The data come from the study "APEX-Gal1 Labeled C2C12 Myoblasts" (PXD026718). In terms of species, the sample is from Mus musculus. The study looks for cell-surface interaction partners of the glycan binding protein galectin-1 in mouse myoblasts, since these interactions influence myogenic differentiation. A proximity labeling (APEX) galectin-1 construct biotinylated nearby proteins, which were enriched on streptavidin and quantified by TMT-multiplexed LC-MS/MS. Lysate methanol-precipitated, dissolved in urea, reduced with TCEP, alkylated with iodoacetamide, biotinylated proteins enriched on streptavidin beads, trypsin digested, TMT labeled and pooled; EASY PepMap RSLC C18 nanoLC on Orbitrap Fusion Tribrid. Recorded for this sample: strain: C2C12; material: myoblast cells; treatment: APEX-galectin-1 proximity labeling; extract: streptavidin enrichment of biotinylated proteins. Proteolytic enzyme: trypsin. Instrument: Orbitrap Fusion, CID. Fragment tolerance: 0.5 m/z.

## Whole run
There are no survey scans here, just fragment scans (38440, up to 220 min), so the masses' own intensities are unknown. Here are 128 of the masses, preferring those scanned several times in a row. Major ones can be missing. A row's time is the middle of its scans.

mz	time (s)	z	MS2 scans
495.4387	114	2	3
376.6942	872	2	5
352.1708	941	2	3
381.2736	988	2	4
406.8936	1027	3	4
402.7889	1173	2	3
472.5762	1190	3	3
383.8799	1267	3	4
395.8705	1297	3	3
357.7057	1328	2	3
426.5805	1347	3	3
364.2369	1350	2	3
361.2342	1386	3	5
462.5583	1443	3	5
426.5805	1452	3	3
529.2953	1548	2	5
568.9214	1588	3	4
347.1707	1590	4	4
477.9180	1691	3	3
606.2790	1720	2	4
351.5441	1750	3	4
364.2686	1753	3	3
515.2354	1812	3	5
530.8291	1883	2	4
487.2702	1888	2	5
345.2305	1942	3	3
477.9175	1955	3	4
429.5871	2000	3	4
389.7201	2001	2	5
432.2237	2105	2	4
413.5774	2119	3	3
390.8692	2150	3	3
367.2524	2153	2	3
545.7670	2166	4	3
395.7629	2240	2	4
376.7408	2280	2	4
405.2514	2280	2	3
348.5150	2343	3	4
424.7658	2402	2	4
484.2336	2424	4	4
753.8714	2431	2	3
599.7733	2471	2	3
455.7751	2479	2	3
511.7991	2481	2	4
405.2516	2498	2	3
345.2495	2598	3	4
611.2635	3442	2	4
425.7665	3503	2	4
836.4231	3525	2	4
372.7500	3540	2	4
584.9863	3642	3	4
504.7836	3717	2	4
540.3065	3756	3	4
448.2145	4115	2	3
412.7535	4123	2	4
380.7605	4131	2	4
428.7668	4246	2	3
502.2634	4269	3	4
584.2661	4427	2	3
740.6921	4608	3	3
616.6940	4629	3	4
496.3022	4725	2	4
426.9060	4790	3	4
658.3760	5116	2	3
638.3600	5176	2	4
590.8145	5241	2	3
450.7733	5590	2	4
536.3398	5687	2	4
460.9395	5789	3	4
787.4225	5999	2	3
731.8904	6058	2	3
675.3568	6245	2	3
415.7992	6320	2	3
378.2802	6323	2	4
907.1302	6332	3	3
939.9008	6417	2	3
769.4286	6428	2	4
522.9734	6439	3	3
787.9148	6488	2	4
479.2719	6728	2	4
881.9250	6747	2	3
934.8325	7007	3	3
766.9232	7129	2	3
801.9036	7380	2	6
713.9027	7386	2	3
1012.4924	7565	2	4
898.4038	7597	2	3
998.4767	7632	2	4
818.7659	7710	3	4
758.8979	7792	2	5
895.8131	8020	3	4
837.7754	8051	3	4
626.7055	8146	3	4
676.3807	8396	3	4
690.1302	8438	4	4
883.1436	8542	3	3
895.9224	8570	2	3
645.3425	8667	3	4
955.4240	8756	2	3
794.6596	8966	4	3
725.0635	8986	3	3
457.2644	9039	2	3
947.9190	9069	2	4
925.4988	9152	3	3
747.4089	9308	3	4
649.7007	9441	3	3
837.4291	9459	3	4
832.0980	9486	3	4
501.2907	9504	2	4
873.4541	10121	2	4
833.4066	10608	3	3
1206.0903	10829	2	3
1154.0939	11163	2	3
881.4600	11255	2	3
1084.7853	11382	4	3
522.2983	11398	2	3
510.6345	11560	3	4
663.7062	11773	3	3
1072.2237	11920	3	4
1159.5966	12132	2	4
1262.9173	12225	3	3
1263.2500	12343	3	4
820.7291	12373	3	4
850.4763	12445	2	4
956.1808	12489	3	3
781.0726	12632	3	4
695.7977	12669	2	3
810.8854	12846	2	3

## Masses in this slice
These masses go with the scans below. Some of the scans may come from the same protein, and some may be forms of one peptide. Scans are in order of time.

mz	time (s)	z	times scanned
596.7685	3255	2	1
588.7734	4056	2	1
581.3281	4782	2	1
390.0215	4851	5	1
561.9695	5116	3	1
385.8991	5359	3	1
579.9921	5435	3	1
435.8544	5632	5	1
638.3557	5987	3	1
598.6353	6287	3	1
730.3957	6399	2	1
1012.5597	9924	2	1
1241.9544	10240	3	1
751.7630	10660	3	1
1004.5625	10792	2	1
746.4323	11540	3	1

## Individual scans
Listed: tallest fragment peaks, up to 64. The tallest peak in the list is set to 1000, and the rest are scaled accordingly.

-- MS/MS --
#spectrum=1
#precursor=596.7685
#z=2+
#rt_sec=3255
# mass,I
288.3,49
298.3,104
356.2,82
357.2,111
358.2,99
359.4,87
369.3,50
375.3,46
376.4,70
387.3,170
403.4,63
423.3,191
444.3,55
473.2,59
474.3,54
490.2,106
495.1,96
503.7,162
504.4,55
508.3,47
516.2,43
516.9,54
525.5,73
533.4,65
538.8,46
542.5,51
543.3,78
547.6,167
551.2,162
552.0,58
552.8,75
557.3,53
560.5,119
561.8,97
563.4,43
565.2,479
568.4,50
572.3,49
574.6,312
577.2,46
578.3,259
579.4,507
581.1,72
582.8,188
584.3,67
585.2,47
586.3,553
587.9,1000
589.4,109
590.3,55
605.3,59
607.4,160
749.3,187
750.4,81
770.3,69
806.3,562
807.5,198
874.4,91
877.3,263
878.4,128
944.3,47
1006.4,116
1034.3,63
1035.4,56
Ion assignments: 423.3 (y3 +TM(ox)R), 586.3 (y4 +Y), 749.3 (y5 +Y), 375.3 (y5²⁺), 806.3 (y6 +G), 877.3 (y7 +A), 1006.4 (y8 +E), 503.7 (y8²⁺), 547.6 (y9²⁺ +S), 387.3 (b4), 444.3 (b5 +G), 607.4 (b6 +Y), 770.3 (b7 +Y), 568.4 (y4-H2O), 298.3 (b3-H2O), 369.3 (b4-H2O), 589.4 (b6-H2O), 288.3 (a3), 587.9 (parent-H2O²⁺), 590.3 (b6-H2O iso1), 750.4 (y5 iso1), 807.5 (y6 iso1), 878.4 (y7 iso1)
Best hit: VSEAGYYTM(ox)R
Match confidence: 0.99
From: Platelet-derived growth factor receptor beta (Pdgfrb, P05622)

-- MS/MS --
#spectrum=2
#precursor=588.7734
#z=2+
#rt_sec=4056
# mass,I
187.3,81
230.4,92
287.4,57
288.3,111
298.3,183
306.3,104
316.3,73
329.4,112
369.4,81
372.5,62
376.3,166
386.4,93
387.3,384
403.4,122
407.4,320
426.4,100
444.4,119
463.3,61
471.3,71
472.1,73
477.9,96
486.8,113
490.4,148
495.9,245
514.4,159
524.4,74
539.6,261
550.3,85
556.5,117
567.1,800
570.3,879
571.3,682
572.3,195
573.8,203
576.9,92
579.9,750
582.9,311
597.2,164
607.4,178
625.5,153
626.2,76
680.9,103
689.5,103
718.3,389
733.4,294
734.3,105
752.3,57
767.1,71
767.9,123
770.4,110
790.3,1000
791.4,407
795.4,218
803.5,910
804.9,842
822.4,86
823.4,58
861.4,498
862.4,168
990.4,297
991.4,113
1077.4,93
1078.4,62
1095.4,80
Compared with scan 1, this peptide measures about 15.99 Da lighter. Recurring here: that scan's b4, b5, b6 and b7. Moved by the same mass: that scan's y3 to 407.4, y4 to 570.3, y5 to 733.4, y6 to 790.3, y7 to 861.4.
Ion assignments: 306.3 (y2 +MR), 407.4 (y3 +T), 570.3 (y4 +Y), 733.4 (y5 +Y), 790.3 (y6 +G), 861.4 (y7 +A), 990.4 (y8 +E), 495.9 (y8²⁺), 1077.4 (y9 +S), 539.6 (y9²⁺), 187.3 (b2 +VS), 316.3 (b3 +E), 387.3 (b4 +A), 444.4 (b5 +G), 607.4 (b6 +Y), 770.4 (b7 +Y), 298.3 (b3-H2O), 369.4 (b4-H2O), 752.3 (b7-H2O), 288.3 (a3 or y2-H2O), 579.9 (parent-H2O²⁺), 734.3 (y5 iso1), 791.4 (y6 iso1), 862.4 (y7 iso1), 991.4 (y8 iso1), 1078.4 (y9 iso1)
Best hit: VSEAGYYTMR
Match confidence: 0.99
From: Platelet-derived growth factor receptor beta (Pdgfrb, P05622)

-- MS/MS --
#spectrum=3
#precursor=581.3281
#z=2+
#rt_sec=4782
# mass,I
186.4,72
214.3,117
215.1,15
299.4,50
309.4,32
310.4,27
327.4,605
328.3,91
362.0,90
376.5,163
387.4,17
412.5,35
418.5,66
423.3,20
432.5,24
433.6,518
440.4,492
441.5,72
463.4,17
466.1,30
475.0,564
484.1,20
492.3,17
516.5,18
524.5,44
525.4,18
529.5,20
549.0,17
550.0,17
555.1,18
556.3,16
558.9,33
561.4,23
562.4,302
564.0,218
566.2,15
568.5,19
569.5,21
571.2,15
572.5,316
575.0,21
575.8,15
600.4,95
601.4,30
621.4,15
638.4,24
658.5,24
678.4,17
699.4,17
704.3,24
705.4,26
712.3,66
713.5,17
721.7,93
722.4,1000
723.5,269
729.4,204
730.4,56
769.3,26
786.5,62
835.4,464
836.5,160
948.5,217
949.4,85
Ion assignments: 376.5 (y1 +K(tmt)), 433.6 (y2 +G), 562.4 (y3 +E), 722.4 (y4 +C(cam)), 362.0 (y4²⁺), 835.4 (y5 +I), 418.5 (y5²⁺), 948.5 (y6 +L), 475.0 (y6²⁺), 524.5 (y7²⁺ +V), 214.3 (b2 +NV), 327.4 (b3 +L), 440.4 (b4 +I), 600.4 (b5 +C(cam)), 729.4 (b6 +E), 786.5 (b7 +G), 705.4 (y4-NH3), 309.4 (b3-H2O), 712.3 (b6-NH3), 186.4 (a2), 299.4 (a3), 412.5 (a4), 572.5 (parent-H2O²⁺), 441.5 (b4 iso1), 601.4 (b5 iso1), 713.5 (b6-NH3 iso1), 723.5 (y4 iso1), 730.4 (b6 iso1), 836.5 (y5 iso1), 949.4 (y6 iso1)
Best hit: NVLIC(cam)EGK(tmt)
Match confidence: 0.99
From: Platelet-derived growth factor receptor beta (Pdgfrb, P05622)

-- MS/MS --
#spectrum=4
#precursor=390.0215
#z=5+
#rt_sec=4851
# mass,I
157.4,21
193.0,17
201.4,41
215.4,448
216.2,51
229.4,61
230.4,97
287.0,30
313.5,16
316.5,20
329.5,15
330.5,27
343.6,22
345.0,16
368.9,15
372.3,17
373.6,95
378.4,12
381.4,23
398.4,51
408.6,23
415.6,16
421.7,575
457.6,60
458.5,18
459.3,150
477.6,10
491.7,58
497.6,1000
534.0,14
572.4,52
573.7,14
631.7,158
Ion assignments: no assignments
Best hit: unassigned

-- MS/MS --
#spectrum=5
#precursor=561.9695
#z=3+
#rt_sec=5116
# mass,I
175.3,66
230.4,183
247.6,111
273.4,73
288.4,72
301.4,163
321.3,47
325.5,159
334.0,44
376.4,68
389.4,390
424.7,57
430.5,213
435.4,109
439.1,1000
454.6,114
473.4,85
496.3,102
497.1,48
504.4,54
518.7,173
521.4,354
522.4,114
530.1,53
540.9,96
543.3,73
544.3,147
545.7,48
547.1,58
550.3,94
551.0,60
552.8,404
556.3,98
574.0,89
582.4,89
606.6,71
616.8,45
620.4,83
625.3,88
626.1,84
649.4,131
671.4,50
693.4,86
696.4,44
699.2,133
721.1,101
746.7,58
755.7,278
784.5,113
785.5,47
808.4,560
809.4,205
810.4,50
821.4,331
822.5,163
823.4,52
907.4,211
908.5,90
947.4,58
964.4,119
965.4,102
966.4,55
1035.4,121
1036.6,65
Ion assignments: 175.3 (y1 +R), 435.4 (y3 +FL), 693.4 (y5 +EE), 808.4 (y6 +D), 907.4 (y7 +V), 454.6 (y7²⁺), 1035.4 (y8 +Q), 518.7 (y8²⁺), 582.4 (y9²⁺ +Q), 521.4 (b2 +K(tmt)Y), 649.4 (b3 +Q), 389.4 (b4²⁺ +Q), 439.1 (b5²⁺ +V), 496.3 (b6²⁺ +D), 625.3 (b8²⁺ +EE), 699.2 (b9²⁺ +F), 755.7 (b10²⁺ +L), 504.4 (b2-NH3), 556.3 (parent-H2O³⁺), 522.4 (b2 iso1), 809.4 (y6 iso1), 908.5 (y7 iso1), 1036.6 (y8 iso1)
Best hit: K(tmt)YQQVDEEFLR
Match confidence: 0.85
Other possibilities: something else (0.15)
From: Platelet-derived growth factor receptor beta (Pdgfrb, P05622)

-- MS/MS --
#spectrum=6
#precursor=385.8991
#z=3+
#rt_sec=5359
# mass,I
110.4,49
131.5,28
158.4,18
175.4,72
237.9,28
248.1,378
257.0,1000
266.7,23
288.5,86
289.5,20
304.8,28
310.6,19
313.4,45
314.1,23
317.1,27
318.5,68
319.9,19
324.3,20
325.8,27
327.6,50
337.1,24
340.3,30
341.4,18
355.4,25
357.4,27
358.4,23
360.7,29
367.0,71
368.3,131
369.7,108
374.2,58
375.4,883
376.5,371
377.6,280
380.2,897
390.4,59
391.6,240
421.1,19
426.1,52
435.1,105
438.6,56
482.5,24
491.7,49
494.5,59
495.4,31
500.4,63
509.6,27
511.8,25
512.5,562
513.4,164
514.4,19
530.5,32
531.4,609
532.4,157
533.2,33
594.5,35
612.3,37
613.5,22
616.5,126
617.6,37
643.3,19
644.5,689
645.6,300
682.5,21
Ion assignments: 175.4 (y1 +R), 288.5 (y2 +L), 375.4 (y3 +S), 512.5 (y4 +H), 257.0 (y4²⁺), 313.4 (y5²⁺ +I), 682.5 (y6 +G), 390.4 (y7²⁺ +P), 531.4 (b3 +(tmt)-FPG), 644.5 (b4 +I), 391.6 (b5²⁺ +H), 435.1 (b6²⁺ +S), 357.4 (y3-H2O), 380.2 (parent-H2O³⁺), 532.4 (b3 iso1), 645.6 (b4 iso1)
Best hit: (tmt)-FPGIHSLR
Match confidence: 0.99
From: Platelet-derived growth factor receptor beta (Pdgfrb, P05622)

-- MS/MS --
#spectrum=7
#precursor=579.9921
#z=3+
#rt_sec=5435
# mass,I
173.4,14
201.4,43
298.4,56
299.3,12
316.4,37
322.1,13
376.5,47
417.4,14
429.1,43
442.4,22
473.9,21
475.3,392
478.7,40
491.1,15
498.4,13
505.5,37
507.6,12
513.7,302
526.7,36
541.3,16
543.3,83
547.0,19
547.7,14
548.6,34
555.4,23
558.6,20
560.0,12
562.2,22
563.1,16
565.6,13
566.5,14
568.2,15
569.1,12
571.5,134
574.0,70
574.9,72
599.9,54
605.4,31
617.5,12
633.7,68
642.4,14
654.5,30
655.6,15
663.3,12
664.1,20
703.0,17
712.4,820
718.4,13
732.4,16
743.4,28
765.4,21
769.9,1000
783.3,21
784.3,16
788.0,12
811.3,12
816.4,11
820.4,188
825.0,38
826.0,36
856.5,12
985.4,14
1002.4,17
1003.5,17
Ion assignments: 376.5 (y1 +K(tmt)), 505.5 (y2 +E), 429.1 (y5²⁺ +TLH), 478.7 (y6²⁺ +V), 543.3 (y7²⁺ +E), 712.4 (y10²⁺ +PQL), 475.3 (y10³⁺), 769.9 (y11²⁺ +D), 513.7 (y11³⁺), 820.4 (y12²⁺ +T), 316.4 (b3 +VTD), 654.5 (b6 +PQL), 298.4 (b3-H2O), 655.6 (b6 iso1)
Best hit: VTDPQLEVTLHEK(tmt)
Match confidence: 0.99
From: Platelet-derived growth factor receptor beta (Pdgfrb, P05622)

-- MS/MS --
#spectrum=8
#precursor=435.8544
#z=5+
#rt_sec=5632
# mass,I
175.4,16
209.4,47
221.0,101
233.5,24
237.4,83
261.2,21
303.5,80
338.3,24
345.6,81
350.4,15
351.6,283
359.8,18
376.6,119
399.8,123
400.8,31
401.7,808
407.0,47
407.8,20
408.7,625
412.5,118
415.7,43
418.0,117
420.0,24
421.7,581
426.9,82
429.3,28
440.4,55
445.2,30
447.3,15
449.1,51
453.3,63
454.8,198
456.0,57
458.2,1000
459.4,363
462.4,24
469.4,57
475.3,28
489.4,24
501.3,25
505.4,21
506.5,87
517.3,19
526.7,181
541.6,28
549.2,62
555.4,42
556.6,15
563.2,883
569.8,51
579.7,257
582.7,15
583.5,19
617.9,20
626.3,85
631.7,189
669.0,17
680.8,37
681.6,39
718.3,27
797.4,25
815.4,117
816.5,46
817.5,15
Ion assignments: 440.4 (y3 +HQR), 555.4 (y4 +D), 718.3 (y5 +Y), 815.4 (y6 +P), 408.7 (y6²⁺), 526.7 (y8²⁺ +HV), 401.7 (b3²⁺ +(tmt)-K(tmt)VD), 506.5 (b5²⁺ +IP), 563.2 (b6²⁺ +L), 579.7 (b11³⁺), 797.4 (y6-H2O), 421.7 (b7³⁺ or y10³⁺), 458.2 (y7²⁺ or b4²⁺), 631.7 (b7²⁺ or y10²⁺), 556.6 (y4 iso1), 816.5 (y6 iso1)
Best hit: (tmt)-K(tmt)VDIPLHVPYDHQR
Match confidence: 0.99
From: Platelet-derived growth factor receptor beta (Pdgfrb, P05622)

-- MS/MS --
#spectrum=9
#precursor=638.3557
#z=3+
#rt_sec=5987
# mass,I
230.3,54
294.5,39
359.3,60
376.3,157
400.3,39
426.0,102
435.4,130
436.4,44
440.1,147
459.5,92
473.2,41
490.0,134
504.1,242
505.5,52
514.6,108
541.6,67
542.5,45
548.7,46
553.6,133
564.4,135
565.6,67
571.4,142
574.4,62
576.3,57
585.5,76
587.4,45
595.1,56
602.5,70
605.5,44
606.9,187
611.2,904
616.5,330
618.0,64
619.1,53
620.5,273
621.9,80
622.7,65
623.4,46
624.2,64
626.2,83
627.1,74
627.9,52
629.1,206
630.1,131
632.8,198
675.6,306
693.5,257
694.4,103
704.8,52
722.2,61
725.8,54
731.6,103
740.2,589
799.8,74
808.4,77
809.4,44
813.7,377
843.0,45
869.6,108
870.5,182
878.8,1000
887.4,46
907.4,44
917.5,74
Against scan 5, the neutral mass is about 229.16 Da heavier. Shared peaks include scan 5's y3, y5, y6 and y7. Moved by the same mass, divided by the ion's charge: that scan's b3 to 878.8, b4²⁺ to 504.1, b5²⁺ to 553.6, b6²⁺ to 611.2, b8²⁺ to 740.2.
Ion assignments: 435.4 (y3 +FLR), 564.4 (y4 +E), 693.5 (y5 +E), 808.4 (y6 +D), 907.4 (y7 +V), 587.4 (b1 +(tmt)-K(tmt)), 878.8 (b3 +YQ), 440.1 (b3²⁺), 504.1 (b4²⁺ +Q), 553.6 (b5²⁺ +V), 611.2 (b6²⁺ +D), 675.6 (b7²⁺ +E), 740.2 (b8²⁺ +E), 813.7 (b9²⁺ +F), 632.8 (parent-H2O³⁺), 436.4 (y3 iso1), 694.4 (y5 iso1), 809.4 (y6 iso1)
Best hit: (tmt)-K(tmt)YQQVDEEFLR
Match confidence: 0.99
From: Platelet-derived growth factor receptor beta (Pdgfrb, P05622)

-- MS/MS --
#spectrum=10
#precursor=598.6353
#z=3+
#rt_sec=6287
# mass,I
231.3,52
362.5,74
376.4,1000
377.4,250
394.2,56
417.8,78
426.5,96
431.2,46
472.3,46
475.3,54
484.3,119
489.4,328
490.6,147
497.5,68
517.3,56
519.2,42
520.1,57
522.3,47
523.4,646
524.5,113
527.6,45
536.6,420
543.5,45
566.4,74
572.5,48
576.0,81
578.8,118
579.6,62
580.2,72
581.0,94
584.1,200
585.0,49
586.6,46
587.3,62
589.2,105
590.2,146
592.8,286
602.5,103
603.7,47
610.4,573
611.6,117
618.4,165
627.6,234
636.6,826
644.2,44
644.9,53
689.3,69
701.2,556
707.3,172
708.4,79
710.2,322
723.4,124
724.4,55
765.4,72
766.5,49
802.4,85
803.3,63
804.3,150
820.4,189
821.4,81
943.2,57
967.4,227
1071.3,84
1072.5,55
Ion assignments: 376.4 (y1 +K(tmt)), 523.4 (y2 +F), 610.4 (y3 +S), 723.4 (y4 +L), 362.5 (y4²⁺), 426.5 (y5²⁺ +Q), 472.3 (b8²⁺), 1071.3 (b9 +Q), 536.6 (b9²⁺), 636.6 (b11²⁺ +LS), 710.2 (b12²⁺ +F), 584.1 (b10-H2O²⁺), 701.2 (b12-H2O²⁺), 377.4 (y1 iso1), 524.5 (y2 iso1), 611.6 (y3 iso1), 724.4 (y4 iso1)
Best hit: AFHEDDEVQLSFK(tmt)
Match confidence: 0.99
From: Platelet-derived growth factor receptor beta (Pdgfrb, P05622)

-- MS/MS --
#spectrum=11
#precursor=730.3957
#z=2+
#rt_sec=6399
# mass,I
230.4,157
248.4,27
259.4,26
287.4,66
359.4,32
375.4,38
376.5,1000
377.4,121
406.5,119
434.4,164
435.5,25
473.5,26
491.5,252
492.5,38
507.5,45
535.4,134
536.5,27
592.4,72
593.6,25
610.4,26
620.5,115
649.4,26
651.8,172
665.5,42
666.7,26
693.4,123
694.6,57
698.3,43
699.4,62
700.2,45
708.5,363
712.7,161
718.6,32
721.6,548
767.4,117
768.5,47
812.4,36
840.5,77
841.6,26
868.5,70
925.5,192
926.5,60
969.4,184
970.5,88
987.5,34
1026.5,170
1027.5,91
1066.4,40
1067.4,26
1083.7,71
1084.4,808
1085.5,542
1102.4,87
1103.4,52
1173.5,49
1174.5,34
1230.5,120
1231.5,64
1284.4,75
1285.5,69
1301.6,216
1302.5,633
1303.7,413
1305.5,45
Ion assignments: 376.5 (y1 +K(tmt)), 491.5 (y2 +D), 620.5 (y3 +E), 767.4 (y4 +F), 868.5 (y5 +T), 925.5 (y6 +G), 1026.5 (y7 +T), 287.4 (b1 +(tmt)-G), 434.4 (b2 +F), 535.4 (b3 +T), 592.4 (b4 +G), 693.4 (b5 +T), 840.5 (b6 +F), 969.4 (b7 +E), 1084.4 (b8 +D), 473.5 (y2-H2O), 1066.4 (b8-H2O), 406.5 (a2), 507.5 (a3), 721.6 (parent-H2O²⁺), 377.4 (y1 iso1), 435.5 (b2 iso1), 492.5 (y2 iso1), 536.5 (b3 iso1), 593.6 (b4 iso1), 768.5 (y4 iso1), 841.6 (b6 iso1), 926.5 (y6 iso1), 970.5 (b7 iso1), 1027.5 (y7 iso1), 1067.4 (b8-H2O iso1), 1085.5 (b8 iso1)
Best hit: (tmt)-GFTGTFEDK(tmt)
Match confidence: 0.99
From: Platelet-derived growth factor receptor beta (Pdgfrb, P05622)

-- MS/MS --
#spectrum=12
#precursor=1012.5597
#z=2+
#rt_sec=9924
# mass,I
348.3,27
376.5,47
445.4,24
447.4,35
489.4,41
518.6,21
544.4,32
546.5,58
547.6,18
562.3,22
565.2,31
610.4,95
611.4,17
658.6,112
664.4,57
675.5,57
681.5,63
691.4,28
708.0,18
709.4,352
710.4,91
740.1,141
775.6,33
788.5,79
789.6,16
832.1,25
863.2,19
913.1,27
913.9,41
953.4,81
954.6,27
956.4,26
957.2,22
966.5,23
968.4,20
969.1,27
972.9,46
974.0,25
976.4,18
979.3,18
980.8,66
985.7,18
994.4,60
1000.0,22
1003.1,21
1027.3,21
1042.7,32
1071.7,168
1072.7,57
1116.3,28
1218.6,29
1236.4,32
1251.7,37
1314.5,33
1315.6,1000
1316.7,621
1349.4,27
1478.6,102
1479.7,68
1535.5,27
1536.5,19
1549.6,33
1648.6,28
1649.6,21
Ion assignments: 376.5 (y1 +K(tmt)), 489.4 (y2 +L), 675.5 (y3 +W), 1071.7 (y7), 610.4 (y8²⁺ +M(ox)), 1315.6 (y9 +P), 1478.6 (y10 +Y), 740.1 (y10²⁺), 775.6 (y11²⁺ +A), 546.5 (b5), 709.4 (b6 +Y), 953.4 (b8 +PM(ox)), 691.4 (b6-H2O), 447.4 (a4), 681.5 (a6), 658.6 (y9²⁺ or y3-NH3), 547.6 (b5 iso1), 710.4 (b6 iso1), 1072.7 (y7 iso1), 1316.7 (y9 iso1), 1479.7 (y10 iso1)
Best hit: VVFEAYPM(ox)PSVLWLK(tmt)
Match confidence: 0.98
From: Platelet-derived growth factor receptor beta (Pdgfrb, P05622)

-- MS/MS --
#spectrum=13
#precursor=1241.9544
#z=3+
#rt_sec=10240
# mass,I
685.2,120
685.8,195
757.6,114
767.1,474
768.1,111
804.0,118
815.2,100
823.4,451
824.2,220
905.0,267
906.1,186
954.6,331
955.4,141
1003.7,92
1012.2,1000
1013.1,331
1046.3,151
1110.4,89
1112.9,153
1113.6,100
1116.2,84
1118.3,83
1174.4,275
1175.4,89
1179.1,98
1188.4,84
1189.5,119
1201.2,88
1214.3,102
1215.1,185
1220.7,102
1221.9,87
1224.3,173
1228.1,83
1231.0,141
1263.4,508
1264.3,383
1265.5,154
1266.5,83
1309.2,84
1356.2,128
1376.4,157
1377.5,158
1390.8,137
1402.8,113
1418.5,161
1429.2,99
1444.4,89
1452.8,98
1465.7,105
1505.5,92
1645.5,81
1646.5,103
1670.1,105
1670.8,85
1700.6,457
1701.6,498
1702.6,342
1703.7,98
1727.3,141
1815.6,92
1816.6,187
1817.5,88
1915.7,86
Ion assignments: 1263.4 (y10), 1376.4 (y11 +L), 1700.6 (y14 +PVQ), 1815.6 (y15 +D), 1046.3 (b8), 685.2 (b11²⁺ +GHE), 767.1 (b12²⁺ +Y), 1645.5 (b13 +I), 823.4 (b13²⁺), 905.0 (b14²⁺ +Y), 954.6 (b15²⁺ +V), 1012.2 (b16²⁺ +D), 1110.4 (b18²⁺ +PV), 1174.4 (b19²⁺ +Q), 1231.0 (b20²⁺ +L), 1418.5 (b23²⁺ +PYD), 1670.1 (b27²⁺), 1452.8 (b24-H2O²⁺), 1264.3 (y10 iso1), 1377.5 (y11 iso1), 1646.5 (b13 iso1), 1701.6 (y14 iso1)
Best hit: (tmt)-VIESVSSDGHEYIYVDPVQLPYDSTWELPR as its M+1 isotope
Match confidence: 0.85
Other possibilities: something else (0.15)
From: Platelet-derived growth factor receptor beta (Pdgfrb, P05622)

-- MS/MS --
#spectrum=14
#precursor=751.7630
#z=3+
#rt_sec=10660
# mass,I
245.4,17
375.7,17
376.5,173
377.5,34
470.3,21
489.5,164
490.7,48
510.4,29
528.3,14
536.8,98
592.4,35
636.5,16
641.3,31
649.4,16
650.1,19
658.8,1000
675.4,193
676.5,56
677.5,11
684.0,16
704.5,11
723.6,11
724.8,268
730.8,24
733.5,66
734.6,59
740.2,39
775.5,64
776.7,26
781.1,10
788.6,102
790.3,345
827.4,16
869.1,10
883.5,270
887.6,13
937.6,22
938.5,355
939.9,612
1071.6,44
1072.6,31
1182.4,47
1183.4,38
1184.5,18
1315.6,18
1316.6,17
Against scan 12, the neutral mass is about 229.16 Da heavier. Shared peaks include that scan's y1, y2, y3, y7 and y10²⁺. Moved by the same mass: that scan's b6 to 938.5.
Ion assignments: 376.5 (y1 +K(tmt)), 489.5 (y2 +L), 675.4 (y3 +W), 788.6 (y4 +L), 1071.6 (y7 +PSV), 536.8 (y7²⁺), 658.8 (y9²⁺ +PM(ox)), 740.2 (y10²⁺ +Y), 704.5 (b4), 938.5 (b6 +AY), 733.5 (b11²⁺), 790.3 (b12²⁺ +L), 939.9 (b14²⁺ +WL), 724.8 (b11-H2O²⁺ or b11-NH3²⁺), 377.5 (y1 iso1), 490.7 (y2 iso1), 676.5 (y3 iso1), 1072.6 (y7 iso1)
Best hit: (tmt)-VVFEAYPM(ox)PSVLWLK(tmt)
Match confidence: 0.99
From: Platelet-derived growth factor receptor beta (Pdgfrb, P05622)

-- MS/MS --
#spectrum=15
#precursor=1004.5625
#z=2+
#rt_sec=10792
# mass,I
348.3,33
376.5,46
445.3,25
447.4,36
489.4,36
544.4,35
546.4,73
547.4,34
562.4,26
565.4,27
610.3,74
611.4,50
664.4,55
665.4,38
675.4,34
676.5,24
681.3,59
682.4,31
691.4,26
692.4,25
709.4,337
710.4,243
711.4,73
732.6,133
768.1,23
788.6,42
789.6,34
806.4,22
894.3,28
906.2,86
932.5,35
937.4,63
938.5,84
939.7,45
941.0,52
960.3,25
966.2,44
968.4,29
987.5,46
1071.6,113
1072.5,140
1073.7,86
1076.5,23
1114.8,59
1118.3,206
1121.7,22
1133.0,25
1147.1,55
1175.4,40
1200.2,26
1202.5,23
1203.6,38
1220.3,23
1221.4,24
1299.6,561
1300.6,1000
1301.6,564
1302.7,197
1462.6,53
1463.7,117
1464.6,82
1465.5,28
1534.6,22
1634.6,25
Compared with scan 12, this peptide measures about 15.99 Da lighter. Shared peaks include that scan's b5, b6, y2, y3 and y7. Moved by the same mass: that scan's b8 to 937.4, y9 to 1299.6, y10 to 1462.6.
Ion assignments: 489.4 (y2 +LK(tmt)), 675.4 (y3 +W), 788.6 (y4 +L), 1071.6 (y7 +PSV), 1299.6 (y9 +PM), 1462.6 (y10 +Y), 546.4 (b5), 709.4 (b6 +Y), 806.4 (b7 +P), 937.4 (b8 +M), 691.4 (b6-H2O), 681.3 (a6), 547.4 (b5 iso1)
Best hit: VVFEAYPMPSVLWLK(tmt)
Match confidence: 0.99
From: Platelet-derived growth factor receptor beta (Pdgfrb, P05622)

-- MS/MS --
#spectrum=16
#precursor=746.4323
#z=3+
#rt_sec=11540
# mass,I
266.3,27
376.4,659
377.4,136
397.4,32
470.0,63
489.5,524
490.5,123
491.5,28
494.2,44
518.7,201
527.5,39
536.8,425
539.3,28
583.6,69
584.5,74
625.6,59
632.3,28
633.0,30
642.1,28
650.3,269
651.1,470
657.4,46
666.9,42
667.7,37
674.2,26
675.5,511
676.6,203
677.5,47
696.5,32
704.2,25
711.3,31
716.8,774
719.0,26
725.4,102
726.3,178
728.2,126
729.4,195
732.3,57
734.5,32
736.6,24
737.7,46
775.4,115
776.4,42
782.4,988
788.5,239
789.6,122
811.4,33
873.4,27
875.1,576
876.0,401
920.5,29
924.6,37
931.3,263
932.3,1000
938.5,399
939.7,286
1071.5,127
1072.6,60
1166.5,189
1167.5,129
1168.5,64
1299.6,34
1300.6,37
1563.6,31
Against scan 15, this peptide measures about 229.16 Da heavier. Shared peaks include scan 15's y2, y3, y4, y7 and y9. Shifted by that mass: scan 15's b5 to 775.4, b6 to 938.5, b8 to 1166.5.
Ion assignments: 376.4 (y1 +K(tmt)), 489.5 (y2 +L), 675.5 (y3 +W), 788.5 (y4 +L), 1071.5 (y7 +PSV), 536.8 (y7²⁺), 1299.6 (y9 +PM), 650.3 (y9²⁺), 775.4 (b5), 938.5 (b6 +Y), 518.7 (b7²⁺ +P), 1166.5 (b8 +M), 632.3 (b9²⁺ +P), 725.4 (b11²⁺ +SV), 875.1 (b13²⁺ +LW), 931.3 (b14²⁺ +L), 657.4 (y3-H2O), 920.5 (b6-H2O), 666.9 (b10-H2O²⁺), 377.4 (y1 iso1), 490.5 (y2 iso1), 676.6 (y3 iso1), 776.4 (b5 iso1), 789.6 (y4 iso1), 1072.6 (y7 iso1), 1167.5 (b8 iso1)
Best hit: (tmt)-VVFEAYPMPSVLWLK(tmt)
Match confidence: 0.99
From: Platelet-derived growth factor receptor beta (Pdgfrb, P05622)

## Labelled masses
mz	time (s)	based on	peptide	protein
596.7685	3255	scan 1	VSEAGYYTM(ox)R	Pdgfrb
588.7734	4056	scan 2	VSEAGYYTMR	Pdgfrb
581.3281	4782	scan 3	NVLIC(cam)EGK(tmt)	Pdgfrb
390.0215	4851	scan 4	unlabelled	-
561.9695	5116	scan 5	K(tmt)YQQVDEEFLR	Pdgfrb
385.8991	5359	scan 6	(tmt)-FPGIHSLR	Pdgfrb
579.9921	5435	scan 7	VTDPQLEVTLHEK(tmt)	Pdgfrb
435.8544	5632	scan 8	(tmt)-K(tmt)VDIPLHVPYDHQR	Pdgfrb
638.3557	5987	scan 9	(tmt)-K(tmt)YQQVDEEFLR	Pdgfrb
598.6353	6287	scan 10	AFHEDDEVQLSFK(tmt)	Pdgfrb
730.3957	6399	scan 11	(tmt)-GFTGTFEDK(tmt)	Pdgfrb
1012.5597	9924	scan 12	VVFEAYPM(ox)PSVLWLK(tmt)	Pdgfrb
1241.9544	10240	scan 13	(tmt)-VIESVSSDGHEYIYVDPVQLPYDSTWELPR as its M+1 isotope	Pdgfrb
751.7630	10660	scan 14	(tmt)-VVFEAYPM(ox)PSVLWLK(tmt)	Pdgfrb
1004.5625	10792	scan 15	VVFEAYPMPSVLWLK(tmt)	Pdgfrb
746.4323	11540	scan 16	(tmt)-VVFEAYPMPSVLWLK(tmt)	Pdgfrb

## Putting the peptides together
- Scans 1, 2, 3, 5, 6, 7, 8, 9, 10, 11, 12, 13, 14, 15 and 16: 10 peptides of Platelet-derived growth factor receptor beta (Pdgfrb, P05622). These scans cover residues 150-185, 337-351, 387-409, 567-596, 830-837, 968-978 and 991-998 of its 1098 residues.